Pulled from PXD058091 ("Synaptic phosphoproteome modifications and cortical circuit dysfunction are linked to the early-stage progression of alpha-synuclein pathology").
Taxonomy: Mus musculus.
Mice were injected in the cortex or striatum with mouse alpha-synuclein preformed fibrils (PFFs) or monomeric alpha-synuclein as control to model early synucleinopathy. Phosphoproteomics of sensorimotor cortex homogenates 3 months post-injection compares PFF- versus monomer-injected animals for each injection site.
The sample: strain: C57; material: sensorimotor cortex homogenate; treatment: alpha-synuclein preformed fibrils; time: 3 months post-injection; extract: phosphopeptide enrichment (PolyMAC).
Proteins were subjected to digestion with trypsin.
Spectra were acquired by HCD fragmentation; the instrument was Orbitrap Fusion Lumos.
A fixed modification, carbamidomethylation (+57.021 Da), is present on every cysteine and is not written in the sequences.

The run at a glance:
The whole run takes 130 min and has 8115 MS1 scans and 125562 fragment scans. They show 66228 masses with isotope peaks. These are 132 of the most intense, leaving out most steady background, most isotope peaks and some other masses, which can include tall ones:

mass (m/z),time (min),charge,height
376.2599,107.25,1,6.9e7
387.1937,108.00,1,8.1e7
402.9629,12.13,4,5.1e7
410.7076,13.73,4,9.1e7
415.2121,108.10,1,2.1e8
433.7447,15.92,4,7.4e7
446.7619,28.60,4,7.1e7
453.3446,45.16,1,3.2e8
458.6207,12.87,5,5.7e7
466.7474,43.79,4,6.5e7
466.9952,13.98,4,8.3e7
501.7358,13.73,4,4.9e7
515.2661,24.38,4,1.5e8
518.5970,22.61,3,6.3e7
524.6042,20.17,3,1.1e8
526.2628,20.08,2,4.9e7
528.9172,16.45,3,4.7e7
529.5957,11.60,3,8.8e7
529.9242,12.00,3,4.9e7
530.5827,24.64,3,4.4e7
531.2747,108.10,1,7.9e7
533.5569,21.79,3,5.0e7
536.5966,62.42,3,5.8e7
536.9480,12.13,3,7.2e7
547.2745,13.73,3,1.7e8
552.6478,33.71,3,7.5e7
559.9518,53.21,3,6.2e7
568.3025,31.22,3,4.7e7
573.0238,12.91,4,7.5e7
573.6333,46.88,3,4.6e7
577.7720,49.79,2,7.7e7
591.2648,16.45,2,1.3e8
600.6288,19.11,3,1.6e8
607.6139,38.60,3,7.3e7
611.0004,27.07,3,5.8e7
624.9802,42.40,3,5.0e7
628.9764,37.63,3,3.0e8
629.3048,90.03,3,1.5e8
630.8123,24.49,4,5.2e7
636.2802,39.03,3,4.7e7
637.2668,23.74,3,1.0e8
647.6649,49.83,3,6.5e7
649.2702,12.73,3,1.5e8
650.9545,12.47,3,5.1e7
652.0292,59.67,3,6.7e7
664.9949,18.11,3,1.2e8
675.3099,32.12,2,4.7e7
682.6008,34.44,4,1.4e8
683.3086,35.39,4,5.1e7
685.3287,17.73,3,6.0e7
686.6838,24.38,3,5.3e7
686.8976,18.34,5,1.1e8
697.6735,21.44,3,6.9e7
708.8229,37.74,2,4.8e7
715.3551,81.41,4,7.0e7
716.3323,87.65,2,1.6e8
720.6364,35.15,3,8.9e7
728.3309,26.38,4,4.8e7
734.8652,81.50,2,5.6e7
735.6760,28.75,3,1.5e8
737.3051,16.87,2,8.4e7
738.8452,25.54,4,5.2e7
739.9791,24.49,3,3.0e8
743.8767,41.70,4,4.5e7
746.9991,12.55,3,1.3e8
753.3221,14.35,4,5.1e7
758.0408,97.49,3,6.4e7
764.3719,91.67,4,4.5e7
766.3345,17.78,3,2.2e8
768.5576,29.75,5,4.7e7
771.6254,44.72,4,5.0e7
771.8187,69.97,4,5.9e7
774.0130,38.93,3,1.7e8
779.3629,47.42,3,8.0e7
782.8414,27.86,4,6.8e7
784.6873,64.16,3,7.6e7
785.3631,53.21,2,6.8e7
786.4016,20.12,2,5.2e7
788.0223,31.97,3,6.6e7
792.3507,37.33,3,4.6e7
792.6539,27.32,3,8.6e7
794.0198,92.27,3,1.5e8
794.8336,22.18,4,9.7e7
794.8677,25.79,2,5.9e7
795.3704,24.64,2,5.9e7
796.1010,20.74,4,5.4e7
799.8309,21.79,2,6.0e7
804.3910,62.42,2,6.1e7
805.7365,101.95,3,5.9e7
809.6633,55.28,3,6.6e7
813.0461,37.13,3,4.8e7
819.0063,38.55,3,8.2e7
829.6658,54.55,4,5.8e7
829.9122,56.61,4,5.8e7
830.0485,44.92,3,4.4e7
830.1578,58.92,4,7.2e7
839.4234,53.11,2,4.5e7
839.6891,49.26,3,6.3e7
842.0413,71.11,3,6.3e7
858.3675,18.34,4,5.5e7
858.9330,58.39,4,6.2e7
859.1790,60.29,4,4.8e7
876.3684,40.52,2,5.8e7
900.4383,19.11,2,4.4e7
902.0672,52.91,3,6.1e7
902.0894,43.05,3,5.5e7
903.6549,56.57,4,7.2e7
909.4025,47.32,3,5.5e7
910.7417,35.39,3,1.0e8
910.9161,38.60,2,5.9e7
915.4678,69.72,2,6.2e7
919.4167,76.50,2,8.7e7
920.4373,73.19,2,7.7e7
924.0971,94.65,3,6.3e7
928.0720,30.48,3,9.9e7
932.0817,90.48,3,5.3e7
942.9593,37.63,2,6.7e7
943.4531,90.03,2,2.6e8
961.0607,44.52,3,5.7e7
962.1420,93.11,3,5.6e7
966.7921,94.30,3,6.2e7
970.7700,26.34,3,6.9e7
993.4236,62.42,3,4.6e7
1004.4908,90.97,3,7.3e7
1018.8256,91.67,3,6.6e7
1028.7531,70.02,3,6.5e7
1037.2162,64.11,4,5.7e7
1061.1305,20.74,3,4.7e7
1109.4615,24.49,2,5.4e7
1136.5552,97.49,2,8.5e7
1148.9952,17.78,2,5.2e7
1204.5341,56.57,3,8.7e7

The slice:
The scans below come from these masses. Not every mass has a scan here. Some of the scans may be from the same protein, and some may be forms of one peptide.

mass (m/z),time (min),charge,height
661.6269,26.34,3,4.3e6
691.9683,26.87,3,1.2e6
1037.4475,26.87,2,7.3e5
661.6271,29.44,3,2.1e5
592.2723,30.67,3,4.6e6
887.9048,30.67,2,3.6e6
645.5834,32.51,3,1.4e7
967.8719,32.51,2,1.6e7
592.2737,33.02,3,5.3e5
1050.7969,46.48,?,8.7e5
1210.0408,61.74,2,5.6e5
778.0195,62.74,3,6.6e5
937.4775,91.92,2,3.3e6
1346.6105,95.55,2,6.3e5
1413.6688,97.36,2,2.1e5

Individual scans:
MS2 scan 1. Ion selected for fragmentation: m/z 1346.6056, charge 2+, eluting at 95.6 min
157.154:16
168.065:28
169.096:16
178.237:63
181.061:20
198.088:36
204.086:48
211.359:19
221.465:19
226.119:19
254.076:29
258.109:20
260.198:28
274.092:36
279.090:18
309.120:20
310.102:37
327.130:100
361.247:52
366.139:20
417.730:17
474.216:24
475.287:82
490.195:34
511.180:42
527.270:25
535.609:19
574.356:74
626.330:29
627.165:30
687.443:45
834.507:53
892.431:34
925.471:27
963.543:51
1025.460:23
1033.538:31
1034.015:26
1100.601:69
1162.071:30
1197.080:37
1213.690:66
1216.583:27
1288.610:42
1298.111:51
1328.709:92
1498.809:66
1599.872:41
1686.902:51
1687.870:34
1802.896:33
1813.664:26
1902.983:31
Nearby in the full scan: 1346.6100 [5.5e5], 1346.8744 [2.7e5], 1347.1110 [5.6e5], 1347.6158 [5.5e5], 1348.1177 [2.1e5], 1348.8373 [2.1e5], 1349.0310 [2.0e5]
Call: DSS(ph)QEYTDSTGIDLHEFLVNTLK
Estimated confidence: low
Could also be: DS(ph)SQEYTDSTGIDLHEFLVNTLK (low)
These differ only in where the modification sits.
Peak labels for the first candidate:
157.154:16 [?]
168.065:28 [?]
169.096:16 [?]
178.237:63 [?]
181.061:20 [?]
198.088:36 [?]
204.086:48 [?]
211.359:19 [?]
221.465:19 [?]
226.119:19 [?]
254.076:29 [?]
258.109:20 [internal QE]
260.198:28 [y2]
274.092:36 [?]
279.090:18 [?]
309.120:20 [?]
310.102:37 [?]
327.130:100 [?]
361.247:52 [y3]
366.139:20 [?]
417.730:17 [?]
474.216:24 [?]
475.287:82 [y4]
490.195:34 [?]
511.180:42 [?]
527.270:25 [?]
535.609:19 [?]
574.356:74 [y5]
626.330:29 [?]
627.165:30 [b5]
687.443:45 [y6]
834.507:53 [y7]
892.431:34 [?]
925.471:27 [?]
963.543:51 [y8]
1025.460:23 [?]
1033.538:31 [y18++]
1034.015:26 [?]
1100.601:69 [y9]
1162.071:30 [y20++]
1197.080:37 [?]
1213.690:66 [y10]
1216.583:27 [?]
1288.610:42 [?]
1298.111:51 [?]
1328.709:92 [y11]
1498.809:66 [y13]
1599.872:41 [y14]
1686.902:51 [y15]
1687.870:34 [?]
1802.896:33 [?]
1813.664:26 [?]
1902.983:31 [y17]

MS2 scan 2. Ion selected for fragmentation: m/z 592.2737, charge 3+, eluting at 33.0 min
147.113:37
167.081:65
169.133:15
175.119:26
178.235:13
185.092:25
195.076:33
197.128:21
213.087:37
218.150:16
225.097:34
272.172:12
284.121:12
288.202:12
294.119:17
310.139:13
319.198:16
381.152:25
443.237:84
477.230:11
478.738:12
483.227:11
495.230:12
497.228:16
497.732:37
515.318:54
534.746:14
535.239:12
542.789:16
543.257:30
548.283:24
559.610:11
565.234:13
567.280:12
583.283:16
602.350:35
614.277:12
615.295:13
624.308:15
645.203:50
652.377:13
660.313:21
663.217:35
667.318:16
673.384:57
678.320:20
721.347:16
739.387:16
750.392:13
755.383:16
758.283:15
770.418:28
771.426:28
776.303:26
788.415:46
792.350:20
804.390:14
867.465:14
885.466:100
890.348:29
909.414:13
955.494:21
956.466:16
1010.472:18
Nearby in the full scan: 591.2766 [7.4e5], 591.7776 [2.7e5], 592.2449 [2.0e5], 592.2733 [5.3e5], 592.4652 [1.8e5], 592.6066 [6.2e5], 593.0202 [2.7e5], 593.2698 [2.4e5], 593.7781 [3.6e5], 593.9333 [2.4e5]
Call: SHS(ph)SPSLNPDASPVTAK
Estimated confidence: low
Could also be: SHSS(ph)PSLNPDASPVTAK (low)
These differ only in where the modification sits.
Peak labels for the first candidate:
147.113:37 [y1]
167.081:65 [internal SP-H2O]
169.133:15 [internal PV-CO]
175.119:26 [?]
178.235:13 [?]
185.092:25 [internal SP]
195.076:33 [?]
197.128:21 [internal PV]
213.087:37 [internal PD]
218.150:16 [y2]
225.097:34 [b2]
272.172:12 [?]
284.121:12 [?]
288.202:12 [?]
294.119:17 [b3-H3PO4]
310.139:13 [?]
319.198:16 [y3]
381.152:25 [b4-H3PO4]
443.237:84 [y9++]
477.230:11 [?]
478.738:12 [?]
483.227:11 [?]
495.230:12 [?]
497.228:16 [?]
497.732:37 [?]
515.318:54 [y5]
534.746:14 [?]
535.239:12 [?]
542.789:16 [?]
543.257:30 [?]
548.283:24 [y11-NH3++]
559.610:11 [precursor-H3PO4+++]
565.234:13 [b6-H3PO4]
567.280:12 [internal PDASPV]
583.283:16 [?]
602.350:35 [y6]
614.277:12 [?]
615.295:13 [?]
624.308:15 [?]
645.203:50 [b6-H2O]
652.377:13 [?]
660.313:21 [?]
663.217:35 [b6]
667.318:16 [?]
673.384:57 [y7]
678.320:20 [b7-H3PO4]
721.347:16 [?]
739.387:16 [?]
750.392:13 [?]
755.383:16 [?]
758.283:15 [b7-H2O]
770.418:28 [?]
771.426:28 [?]
776.303:26 [b7]
788.415:46 [y8]
792.350:20 [?]
804.390:14 [?]
867.465:14 [y9-H2O]
885.466:100 [y9]
890.348:29 [b8]
909.414:13 [?]
955.494:21 [?]
956.466:16 [?]
1010.472:18 [?]

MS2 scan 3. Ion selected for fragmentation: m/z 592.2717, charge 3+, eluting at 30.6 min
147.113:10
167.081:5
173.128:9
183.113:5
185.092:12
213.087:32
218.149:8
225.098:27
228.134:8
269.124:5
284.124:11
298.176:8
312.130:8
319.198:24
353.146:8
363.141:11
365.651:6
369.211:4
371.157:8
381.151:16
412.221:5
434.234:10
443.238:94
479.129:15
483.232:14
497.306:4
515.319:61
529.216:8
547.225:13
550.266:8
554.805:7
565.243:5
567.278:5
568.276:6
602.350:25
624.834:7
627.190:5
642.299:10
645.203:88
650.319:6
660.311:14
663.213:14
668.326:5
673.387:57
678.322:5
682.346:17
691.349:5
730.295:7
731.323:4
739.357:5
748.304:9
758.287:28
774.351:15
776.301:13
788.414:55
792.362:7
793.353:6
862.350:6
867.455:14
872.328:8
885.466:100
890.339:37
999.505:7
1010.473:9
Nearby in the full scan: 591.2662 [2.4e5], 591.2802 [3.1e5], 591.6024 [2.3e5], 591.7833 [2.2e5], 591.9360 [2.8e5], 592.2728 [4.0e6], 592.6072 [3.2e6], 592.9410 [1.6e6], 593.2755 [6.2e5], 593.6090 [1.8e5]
Call: SHSS(ph)PSLNPDASPVTAK
Estimated confidence: fairly high
Peak labels:
147.113:10 [y1]
167.081:5 [internal PS-H2O]
173.128:9 [?]
183.113:5 [?]
185.092:12 [internal PS]
213.087:32 [internal PD]
218.149:8 [y2]
225.098:27 [b2]
228.134:8 [internal LN]
269.124:5 [?]
284.124:11 [internal PDA]
298.176:8 [internal PSL]
312.130:8 [b3]
319.198:24 [y3]
353.146:8 [?]
363.141:11 [?]
365.651:6 [?]
369.211:4 [internal PVTA]
371.157:8 [internal PDAS]
381.151:16 [b4-H3PO4]
412.221:5 [internal PSLN]
434.234:10 [y9-H2O++]
443.238:94 [y9++]
479.129:15 [b4]
483.232:14 [?]
497.306:4 [y5-H2O]
515.319:61 [y5]
529.216:8 [?]
547.225:13 [?]
550.266:8 [?]
554.805:7 [?]
565.243:5 [?]
567.278:5 [internal PDASPV]
568.276:6 [?]
602.350:25 [y6]
624.834:7 [?]
627.190:5 [?]
642.299:10 [?]
645.203:88 [b6-H2O]
650.319:6 [?]
660.311:14 [?]
663.213:14 [b6]
668.326:5 [?]
673.387:57 [y7]
678.322:5 [b7-H3PO4]
682.346:17 [?]
691.349:5 [?]
730.295:7 [?]
731.323:4 [?]
739.357:5 [?]
748.304:9 [a7]
758.287:28 [b7-H2O]
774.351:15 [?]
776.301:13 [b7]
788.414:55 [y8]
792.362:7 [b8-H3PO4]
793.353:6 [?]
862.350:6 [a8]
867.455:14 [y9-H2O]
872.328:8 [b8-H2O]
885.466:100 [y9]
890.339:37 [b8]
999.505:7 [y10]
1010.473:9 [?]

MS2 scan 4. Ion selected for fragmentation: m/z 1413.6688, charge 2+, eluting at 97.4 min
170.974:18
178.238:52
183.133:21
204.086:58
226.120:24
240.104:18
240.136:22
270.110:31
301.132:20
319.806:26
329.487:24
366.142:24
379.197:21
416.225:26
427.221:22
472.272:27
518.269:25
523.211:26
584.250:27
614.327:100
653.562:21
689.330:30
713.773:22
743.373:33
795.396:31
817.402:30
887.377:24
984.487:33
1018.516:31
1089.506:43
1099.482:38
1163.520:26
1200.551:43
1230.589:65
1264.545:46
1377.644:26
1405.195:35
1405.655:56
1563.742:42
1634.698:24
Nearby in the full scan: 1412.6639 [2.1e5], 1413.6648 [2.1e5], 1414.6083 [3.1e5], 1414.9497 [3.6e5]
Call: (fo)-SGPFGQIFRPDNFVFGQSGAGNNWAK
Estimated confidence: very low
Peak labels:
170.974:18 [?]
178.238:52 [?]
183.133:21 [?]
204.086:58 [?]
226.120:24 [?]
240.104:18 [?]
240.136:22 [?]
270.110:31 [b3]
301.132:20 [?]
319.806:26 [?]
329.487:24 [?]
366.142:24 [?]
379.197:21 [?]
416.225:26 [?]
427.221:22 [?]
472.272:27 [?]
518.269:25 [y4]
523.211:26 [?]
584.250:27 [b6-H2O]
614.327:100 [?]
653.562:21 [?]
689.330:30 [y6]
713.773:22 [?]
743.373:33 [?]
795.396:31 [?]
817.402:30 [y8]
887.377:24 [?]
984.487:33 [?]
1018.516:31 [b9]
1089.506:43 [y11]
1099.482:38 [?]
1163.520:26 [?]
1200.551:43 [?]
1230.589:65 [b11]
1264.545:46 [?]
1377.644:26 [?]
1405.195:35 [?]
1405.655:56 [?]
1563.742:42 [?]
1634.698:24 [?]

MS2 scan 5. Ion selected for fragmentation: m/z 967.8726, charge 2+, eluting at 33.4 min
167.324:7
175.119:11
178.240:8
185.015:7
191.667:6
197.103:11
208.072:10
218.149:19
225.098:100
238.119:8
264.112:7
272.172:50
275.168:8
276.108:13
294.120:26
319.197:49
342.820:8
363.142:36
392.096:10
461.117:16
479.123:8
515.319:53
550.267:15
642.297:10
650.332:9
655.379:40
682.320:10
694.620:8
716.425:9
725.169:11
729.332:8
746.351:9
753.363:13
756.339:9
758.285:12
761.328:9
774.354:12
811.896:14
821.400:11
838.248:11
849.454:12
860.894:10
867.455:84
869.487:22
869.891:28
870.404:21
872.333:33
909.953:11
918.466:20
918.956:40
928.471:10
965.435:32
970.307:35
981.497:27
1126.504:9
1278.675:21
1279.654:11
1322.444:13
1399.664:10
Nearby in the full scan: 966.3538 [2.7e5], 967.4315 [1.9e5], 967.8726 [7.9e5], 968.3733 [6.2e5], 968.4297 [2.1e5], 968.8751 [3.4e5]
Relative to scan 3, the neutral mass is about 159.94 Da heavier. Shared peaks include scan 3's b2, y2, y3 and y5.
Call: SHS(ph)S(ph)PSLNPDAS(ph)PVTAK
Estimated confidence: high
Peak labels:
167.324:7 [?]
175.119:11 [?]
178.240:8 [?]
185.015:7 [?]
191.667:6 [?]
197.103:11 [a2]
208.072:10 [?]
218.149:19 [y2]
225.098:100 [b2]
238.119:8 [?]
264.112:7 [?]
272.172:50 [?]
275.168:8 [?]
276.108:13 [?]
294.120:26 [b3-H3PO4]
319.197:49 [y3]
342.820:8 [?]
363.142:36 [?]
392.096:10 [b3]
461.117:16 [b4-H3PO4]
479.123:8 [?]
515.319:53 [y5]
550.267:15 [?]
642.297:10 [?]
650.332:9 [?]
655.379:40 [y7-H3PO4]
682.320:10 [y6]
694.620:8 [?]
716.425:9 [?]
725.169:11 [b6-H2O]
729.332:8 [?]
746.351:9 [?]
753.363:13 [y7]
756.339:9 [?]
758.285:12 [b7-H3PO4]
761.328:9 [?]
774.354:12 [?]
811.896:14 [?]
821.400:11 [?]
838.248:11 [b7-H2O]
849.454:12 [?]
860.894:10 [?]
867.455:84 [y9-H3PO4]
869.487:22 [?]
869.891:28 [?]
870.404:21 [?]
872.333:33 [b8-H3PO4]
909.953:11 [?]
918.466:20 [?]
918.956:40 [?]
928.471:10 [?]
965.435:32 [y9]
970.307:35 [b8]
981.497:27 [y10-H3PO4]
1126.504:9 [?]
1278.675:21 [y13-H3PO4]
1279.654:11 [?]
1322.444:13 [b12-H3PO4]
1399.664:10 [?]

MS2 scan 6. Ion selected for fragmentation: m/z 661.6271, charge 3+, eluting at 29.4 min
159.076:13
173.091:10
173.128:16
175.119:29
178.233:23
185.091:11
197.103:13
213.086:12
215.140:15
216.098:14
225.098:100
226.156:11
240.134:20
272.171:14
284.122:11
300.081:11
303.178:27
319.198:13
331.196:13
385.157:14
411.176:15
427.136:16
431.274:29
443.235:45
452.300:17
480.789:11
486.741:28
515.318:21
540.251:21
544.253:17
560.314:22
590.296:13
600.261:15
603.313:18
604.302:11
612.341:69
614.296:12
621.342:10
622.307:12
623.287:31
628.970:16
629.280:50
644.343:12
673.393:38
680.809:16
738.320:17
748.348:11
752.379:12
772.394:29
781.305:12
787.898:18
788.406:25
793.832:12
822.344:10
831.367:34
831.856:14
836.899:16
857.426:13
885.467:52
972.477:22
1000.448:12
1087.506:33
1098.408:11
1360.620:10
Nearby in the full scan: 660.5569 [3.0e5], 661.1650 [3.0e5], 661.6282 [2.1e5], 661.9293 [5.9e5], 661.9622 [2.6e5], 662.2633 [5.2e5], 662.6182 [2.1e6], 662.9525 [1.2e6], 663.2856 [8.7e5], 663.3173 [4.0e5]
Call: KSHSS(ph)PS(ph)LNPDASPVTAK
Estimated confidence: very low
Could also be: KSHS(ph)S(ph)PSLNPDASPVTAK (very low); KS(ph)HSS(ph)PSLNPDASPVTAK (very low); KS(ph)HSSPS(ph)LNPDASPVTAK (very low)
These differ only in where the modification sits.
Peak labels for the first candidate:
159.076:13 [?]
173.091:10 [?]
173.128:16 [?]
175.119:29 [?]
178.233:23 [?]
185.091:11 [?]
197.103:13 [?]
213.086:12 [?]
215.140:15 [?]
216.098:14 [?]
225.098:100 [?]
226.156:11 [?]
240.134:20 [?]
272.171:14 [?]
284.122:11 [?]
300.081:11 [?]
303.178:27 [?]
319.198:13 [y3]
331.196:13 [?]
385.157:14 [?]
411.176:15 [?]
427.136:16 [b7-H2O++]
431.274:29 [?]
443.235:45 [y9++]
452.300:17 [?]
480.789:11 [?]
486.741:28 [?]
515.318:21 [y5]
540.251:21 [?]
544.253:17 [?]
560.314:22 [?]
590.296:13 [?]
600.261:15 [?]
603.313:18 [?]
604.302:11 [?]
612.341:69 [?]
614.296:12 [?]
621.342:10 [?]
622.307:12 [?]
623.287:31 [?]
628.970:16 [precursor-H3PO4+++]
629.280:50 [?]
644.343:12 [?]
673.393:38 [y7]
680.809:16 [?]
738.320:17 [?]
748.348:11 [?]
752.379:12 [?]
772.394:29 [?]
781.305:12 [?]
787.898:18 [?]
788.406:25 [y8]
793.832:12 [?]
822.344:10 [?]
831.367:34 [?]
831.856:14 [?]
836.899:16 [?]
857.426:13 [?]
885.467:52 [y9]
972.477:22 [?]
1000.448:12 [?]
1087.506:33 [?]
1098.408:11 [b9]
1360.620:10 [?]

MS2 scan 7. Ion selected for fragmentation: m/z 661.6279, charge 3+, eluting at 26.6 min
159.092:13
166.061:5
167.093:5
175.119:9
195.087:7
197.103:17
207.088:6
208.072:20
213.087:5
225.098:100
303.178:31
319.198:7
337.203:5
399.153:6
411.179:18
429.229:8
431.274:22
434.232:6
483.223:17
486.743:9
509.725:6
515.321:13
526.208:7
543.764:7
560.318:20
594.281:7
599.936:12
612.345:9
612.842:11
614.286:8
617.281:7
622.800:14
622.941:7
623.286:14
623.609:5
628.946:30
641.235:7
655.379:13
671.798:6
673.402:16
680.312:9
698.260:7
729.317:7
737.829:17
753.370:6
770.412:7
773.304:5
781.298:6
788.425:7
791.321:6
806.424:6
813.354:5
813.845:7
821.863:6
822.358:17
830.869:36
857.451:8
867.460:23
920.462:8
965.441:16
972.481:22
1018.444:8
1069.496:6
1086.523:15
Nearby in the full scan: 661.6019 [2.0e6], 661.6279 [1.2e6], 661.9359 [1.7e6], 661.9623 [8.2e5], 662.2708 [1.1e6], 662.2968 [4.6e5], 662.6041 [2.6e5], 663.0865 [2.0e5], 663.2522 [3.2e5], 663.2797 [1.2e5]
Call: no peptide assigned

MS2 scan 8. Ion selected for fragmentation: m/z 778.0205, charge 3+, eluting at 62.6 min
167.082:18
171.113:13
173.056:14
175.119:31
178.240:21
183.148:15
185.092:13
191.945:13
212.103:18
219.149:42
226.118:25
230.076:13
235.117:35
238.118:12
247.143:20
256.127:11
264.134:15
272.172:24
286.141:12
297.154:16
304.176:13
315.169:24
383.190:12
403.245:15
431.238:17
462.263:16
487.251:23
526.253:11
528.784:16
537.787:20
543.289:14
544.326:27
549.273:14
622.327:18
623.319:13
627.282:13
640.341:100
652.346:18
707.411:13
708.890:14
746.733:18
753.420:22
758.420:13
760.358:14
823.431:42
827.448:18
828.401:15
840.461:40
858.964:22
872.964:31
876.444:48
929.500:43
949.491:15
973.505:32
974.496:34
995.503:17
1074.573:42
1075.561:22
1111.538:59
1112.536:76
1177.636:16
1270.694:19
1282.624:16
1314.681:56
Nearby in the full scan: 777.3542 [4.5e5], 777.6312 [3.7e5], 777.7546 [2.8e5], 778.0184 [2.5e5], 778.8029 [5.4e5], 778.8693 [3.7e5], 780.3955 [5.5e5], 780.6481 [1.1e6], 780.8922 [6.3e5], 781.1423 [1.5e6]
Call: VFSGGEDLEAVSS(ph)PPTSESLSR isolated at M+1
Estimated confidence: very low
Could also be: VFSGGEDLEAVS(ph)SPPTSESLSR isolated at M+1 (very low)
These differ only in where the modification sits.
Peak labels for the first candidate:
167.082:18 [?]
171.113:13 [?]
173.056:14 [?]
175.119:31 [y1]
178.240:21 [?]
183.148:15 [?]
185.092:13 [?]
191.945:13 [?]
212.103:18 [?]
219.149:42 [a2]
226.118:25 [?]
230.076:13 [?]
235.117:35 [?]
238.118:12 [?]
247.143:20 [b2]
256.127:11 [?]
264.134:15 [?]
272.172:24 [?]
286.141:12 [?]
297.154:16 [?]
304.176:13 [?]
315.169:24 [?]
383.190:12 [?]
403.245:15 [?]
431.238:17 [?]
462.263:16 [y4]
487.251:23 [y9++]
526.253:11 [?]
528.784:16 [?]
537.787:20 [?]
543.289:14 [?]
544.326:27 [?]
549.273:14 [?]
622.327:18 [?]
623.319:13 [?]
627.282:13 [?]
640.341:100 [?]
652.346:18 [?]
707.411:13 [?]
708.890:14 [?]
746.733:18 [?]
753.420:22 [?]
758.420:13 [?]
760.358:14 [?]
823.431:42 [?]
827.448:18 [?]
828.401:15 [?]
840.461:40 [?]
858.964:22 [?]
872.964:31 [?]
876.444:48 [y8]
929.500:43 [?]
949.491:15 [?]
973.505:32 [y9]
974.496:34 [?]
995.503:17 [?]
1074.573:42 [?]
1075.561:22 [?]
1111.538:59 [?]
1112.536:76 [?]
1177.636:16 [?]
1270.694:19 [?]
1282.624:16 [?]
1314.681:56 [?]

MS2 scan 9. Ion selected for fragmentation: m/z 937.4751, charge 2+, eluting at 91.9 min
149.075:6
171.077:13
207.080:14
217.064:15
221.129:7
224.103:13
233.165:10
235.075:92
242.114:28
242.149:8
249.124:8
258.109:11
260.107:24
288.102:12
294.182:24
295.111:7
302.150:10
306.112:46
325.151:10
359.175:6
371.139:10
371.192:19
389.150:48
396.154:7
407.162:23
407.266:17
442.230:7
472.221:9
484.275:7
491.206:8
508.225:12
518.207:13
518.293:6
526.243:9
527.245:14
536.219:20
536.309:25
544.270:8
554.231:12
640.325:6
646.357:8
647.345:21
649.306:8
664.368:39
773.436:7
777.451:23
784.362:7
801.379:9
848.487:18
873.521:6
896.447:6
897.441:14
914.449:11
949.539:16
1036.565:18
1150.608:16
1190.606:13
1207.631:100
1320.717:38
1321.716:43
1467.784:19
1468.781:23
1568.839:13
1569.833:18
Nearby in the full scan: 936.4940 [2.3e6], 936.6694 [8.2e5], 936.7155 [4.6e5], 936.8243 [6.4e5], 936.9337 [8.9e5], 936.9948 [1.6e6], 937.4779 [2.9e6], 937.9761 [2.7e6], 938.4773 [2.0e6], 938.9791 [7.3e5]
Call: M(ox)SATFIGNSTAIQELFK
Estimated confidence: high
Peak labels:
149.075:6 [?]
171.077:13 [b2-CH4SO]
207.080:14 [a2]
217.064:15 [b2-H2O]
221.129:7 [internal TF-CO]
224.103:13 [?]
233.165:10 [?]
235.075:92 [b2]
242.114:28 [b3-CH4SO]
242.149:8 [internal IQ]
249.124:8 [internal TF]
258.109:11 [internal QE]
260.107:24 [?]
288.102:12 [b3-H2O]
294.182:24 [y2]
295.111:7 [?]
302.150:10 [?]
306.112:46 [b3]
325.151:10 [?]
359.175:6 [?]
371.139:10 [?]
371.192:19 [internal IQE]
389.150:48 [b4-H2O]
396.154:7 [?]
407.162:23 [b4]
407.266:17 [y3]
442.230:7 [internal AIQE]
472.221:9 [?]
484.275:7 [internal IQEL]
491.206:8 [?]
508.225:12 [?]
518.207:13 [?]
518.293:6 [y4-H2O]
526.243:9 [?]
527.245:14 [?]
536.219:20 [b5-H2O]
536.309:25 [y4]
544.270:8 [?]
554.231:12 [b5]
640.325:6 [?]
646.357:8 [y5-H2O]
647.345:21 [y5-NH3]
649.306:8 [b6-H2O]
664.368:39 [y5]
773.436:7 [?]
777.451:23 [y6]
784.362:7 [?]
801.379:9 [?]
848.487:18 [y7]
873.521:6 [?]
896.447:6 [?]
897.441:14 [?]
914.449:11 [?]
949.539:16 [y8]
1036.565:18 [y9]
1150.608:16 [y10]
1190.606:13 [y11-NH3]
1207.631:100 [y11]
1320.717:38 [y12]
1321.716:43 [y12 iso1]
1467.784:19 [y13]
1468.781:23 [y13 iso1]
1568.839:13 [y14]
1569.833:18 [y14 iso1]

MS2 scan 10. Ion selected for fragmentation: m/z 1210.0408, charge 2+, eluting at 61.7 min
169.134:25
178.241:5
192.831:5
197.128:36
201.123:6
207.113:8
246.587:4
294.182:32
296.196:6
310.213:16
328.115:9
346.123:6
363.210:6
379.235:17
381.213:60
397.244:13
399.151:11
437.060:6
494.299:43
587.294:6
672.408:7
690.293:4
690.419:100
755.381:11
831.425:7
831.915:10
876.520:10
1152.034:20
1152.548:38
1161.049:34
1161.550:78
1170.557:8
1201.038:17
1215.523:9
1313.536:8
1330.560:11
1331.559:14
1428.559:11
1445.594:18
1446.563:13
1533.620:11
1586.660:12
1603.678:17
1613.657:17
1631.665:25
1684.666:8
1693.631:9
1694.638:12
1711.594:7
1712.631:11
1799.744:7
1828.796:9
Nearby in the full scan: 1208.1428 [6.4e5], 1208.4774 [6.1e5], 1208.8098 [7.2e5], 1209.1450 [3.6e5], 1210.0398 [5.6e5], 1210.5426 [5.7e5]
Call: ESEAQDS(ph)VSRGSDDSVPVISFK
Estimated confidence: very low
Could also be: ESEAQDSVSRGS(ph)DDSVPVISFK (very low); ESEAQDSVS(ph)RGSDDSVPVISFK (very low)
These differ only in where the modification sits.
Peak labels for the first candidate:
169.134:25 [internal VP-CO]
178.241:5 [?]
192.831:5 [?]
197.128:36 [internal VP]
201.123:6 [internal IS]
207.113:8 [?]
246.587:4 [?]
294.182:32 [y2]
296.196:6 [internal VPV]
310.213:16 [internal PVI]
328.115:9 [b3-H2O]
346.123:6 [b3]
363.210:6 [?]
379.235:17 [?]
381.213:60 [y3]
397.244:13 [internal PVIS]
399.151:11 [b4-H2O]
437.060:6 [?]
494.299:43 [y4]
587.294:6 [?]
672.408:7 [y6-H2O]
690.293:4 [?]
690.419:100 [y6]
755.381:11 [?]
831.425:7 [y16-H3PO4++]
831.915:10 [?]
876.520:10 [y8]
1152.034:20 [?]
1152.548:38 [?]
1161.049:34 [precursor-H3PO4++]
1161.550:78 [precursor-H3PO4++ iso1]
1170.557:8 [?]
1201.038:17 [precursor-H2O++]
1215.523:9 [b12-H3PO4]
1313.536:8 [?]
1330.560:11 [b13-H3PO4]
1331.559:14 [b13-H3PO4 iso1]
1428.559:11 [?]
1445.594:18 [?]
1446.563:13 [?]
1533.620:11 [?]
1586.660:12 [?]
1603.678:17 [?]
1613.657:17 [?]
1631.665:25 [b16-H3PO4]
1684.666:8 [?]
1693.631:9 [?]
1694.638:12 [?]
1711.594:7 [?]
1712.631:11 [b16-NH3]
1799.744:7 [?]
1828.796:9 [?]

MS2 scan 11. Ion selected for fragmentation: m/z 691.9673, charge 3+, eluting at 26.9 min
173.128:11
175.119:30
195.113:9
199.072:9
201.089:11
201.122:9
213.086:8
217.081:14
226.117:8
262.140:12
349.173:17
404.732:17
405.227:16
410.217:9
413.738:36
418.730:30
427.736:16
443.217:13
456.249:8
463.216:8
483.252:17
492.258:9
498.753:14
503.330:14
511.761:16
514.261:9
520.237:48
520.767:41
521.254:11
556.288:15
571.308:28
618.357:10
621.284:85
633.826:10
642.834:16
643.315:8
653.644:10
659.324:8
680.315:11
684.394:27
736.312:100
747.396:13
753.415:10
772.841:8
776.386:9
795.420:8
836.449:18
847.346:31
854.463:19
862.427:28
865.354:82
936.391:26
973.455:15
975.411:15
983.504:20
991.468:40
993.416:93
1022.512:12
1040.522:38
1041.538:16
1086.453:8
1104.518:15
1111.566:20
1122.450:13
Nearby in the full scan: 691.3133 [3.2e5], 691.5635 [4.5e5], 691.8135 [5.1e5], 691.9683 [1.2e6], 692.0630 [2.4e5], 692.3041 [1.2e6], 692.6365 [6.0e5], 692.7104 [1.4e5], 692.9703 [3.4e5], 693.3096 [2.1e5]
Call: KLEEALS(ph)TEGAEDTGNSDK
Estimated confidence: fairly high
Could also be: KLEEALST(ph)EGAEDTGNSDK (very low)
These differ only in where the modification sits.
Peak labels for the first candidate:
173.128:11 [?]
175.119:30 [?]
195.113:9 [?]
199.072:9 [internal DT-H2O]
201.089:11 [internal EA]
201.122:9 [?]
213.086:8 [?]
217.081:14 [internal DT]
226.117:8 [?]
262.140:12 [y2]
349.173:17 [y3]
404.732:17 [?]
405.227:16 [?]
410.217:9 [?]
413.738:36 [?]
418.730:30 [?]
427.736:16 [b8-H3PO4++]
443.217:13 [internal LEEA]
456.249:8 [?]
463.216:8 [y4]
483.252:17 [?]
492.258:9 [b9-H3PO4++]
498.753:14 [?]
503.330:14 [?]
511.761:16 [?]
514.261:9 [?]
520.237:48 [y5]
520.767:41 [b10-H3PO4++]
521.254:11 [?]
556.288:15 [b11-H3PO4++]
571.308:28 [b5]
618.357:10 [?]
621.284:85 [y6]
633.826:10 [?]
642.834:16 [?]
643.315:8 [?]
653.644:10 [?]
659.324:8 [?]
680.315:11 [?]
684.394:27 [b6]
736.312:100 [y7]
747.396:13 [?]
753.415:10 [b7-H3PO4]
772.841:8 [?]
776.386:9 [?]
795.420:8 [?]
836.449:18 [?]
847.346:31 [y8-H2O]
854.463:19 [b8-H3PO4]
862.427:28 [?]
865.354:82 [y8]
936.391:26 [y9]
973.455:15 [?]
975.411:15 [y10-H2O]
983.504:20 [b9-H3PO4]
991.468:40 [?]
993.416:93 [y10]
1022.512:12 [?]
1040.522:38 [b10-H3PO4]
1041.538:16 [?]
1086.453:8 [?]
1104.518:15 [?]
1111.566:20 [b11-H3PO4]
1122.450:13 [y11]

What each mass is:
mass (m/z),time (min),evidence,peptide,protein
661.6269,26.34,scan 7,unknown,-
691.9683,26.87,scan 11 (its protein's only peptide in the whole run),KLEEALS(ph)TEGAEDTGNSDK (site uncertain),Ppm1g (rests on one peptide)
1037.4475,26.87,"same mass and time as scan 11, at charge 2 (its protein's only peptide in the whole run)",KLEEALS(ph)TEGAEDTGNSDK (site uncertain),Ppm1g (rests on one peptide)
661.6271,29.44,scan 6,KSHSS(ph)PS(ph)LNPDASPVTAK (only a guess),"Psd3, if the peptide is right"
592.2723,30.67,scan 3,SHSS(ph)PSLNPDASPVTAK,Psd3
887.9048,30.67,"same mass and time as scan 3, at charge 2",SHSS(ph)PSLNPDASPVTAK,Psd3
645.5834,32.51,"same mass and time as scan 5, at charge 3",SHS(ph)S(ph)PSLNPDAS(ph)PVTAK,Psd3
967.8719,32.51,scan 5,SHS(ph)S(ph)PSLNPDAS(ph)PVTAK,Psd3
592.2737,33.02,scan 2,SHS(ph)SPSLNPDASPVTAK (site uncertain),Psd3
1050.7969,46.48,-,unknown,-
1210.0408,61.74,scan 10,ESEAQDS(ph)VSRGSDDSVPVISFK (site uncertain),Rps6kc1
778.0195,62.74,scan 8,VFSGGEDLEAVSS(ph)PPTSESLSR isolated at M+1 (only a guess),"Rps6kc1, if the peptide is right"
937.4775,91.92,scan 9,M(ox)SATFIGNSTAIQELFK,Tubb4b (or a close relative)
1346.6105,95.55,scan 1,DSS(ph)QEYTDSTGIDLHEFLVNTLK (site uncertain),R3hdm2
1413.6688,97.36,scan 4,(fo)-SGPFGQIFRPDNFVFGQSGAGNNWAK (only a guess),"Tubb4b (or a close relative), if the peptide is right"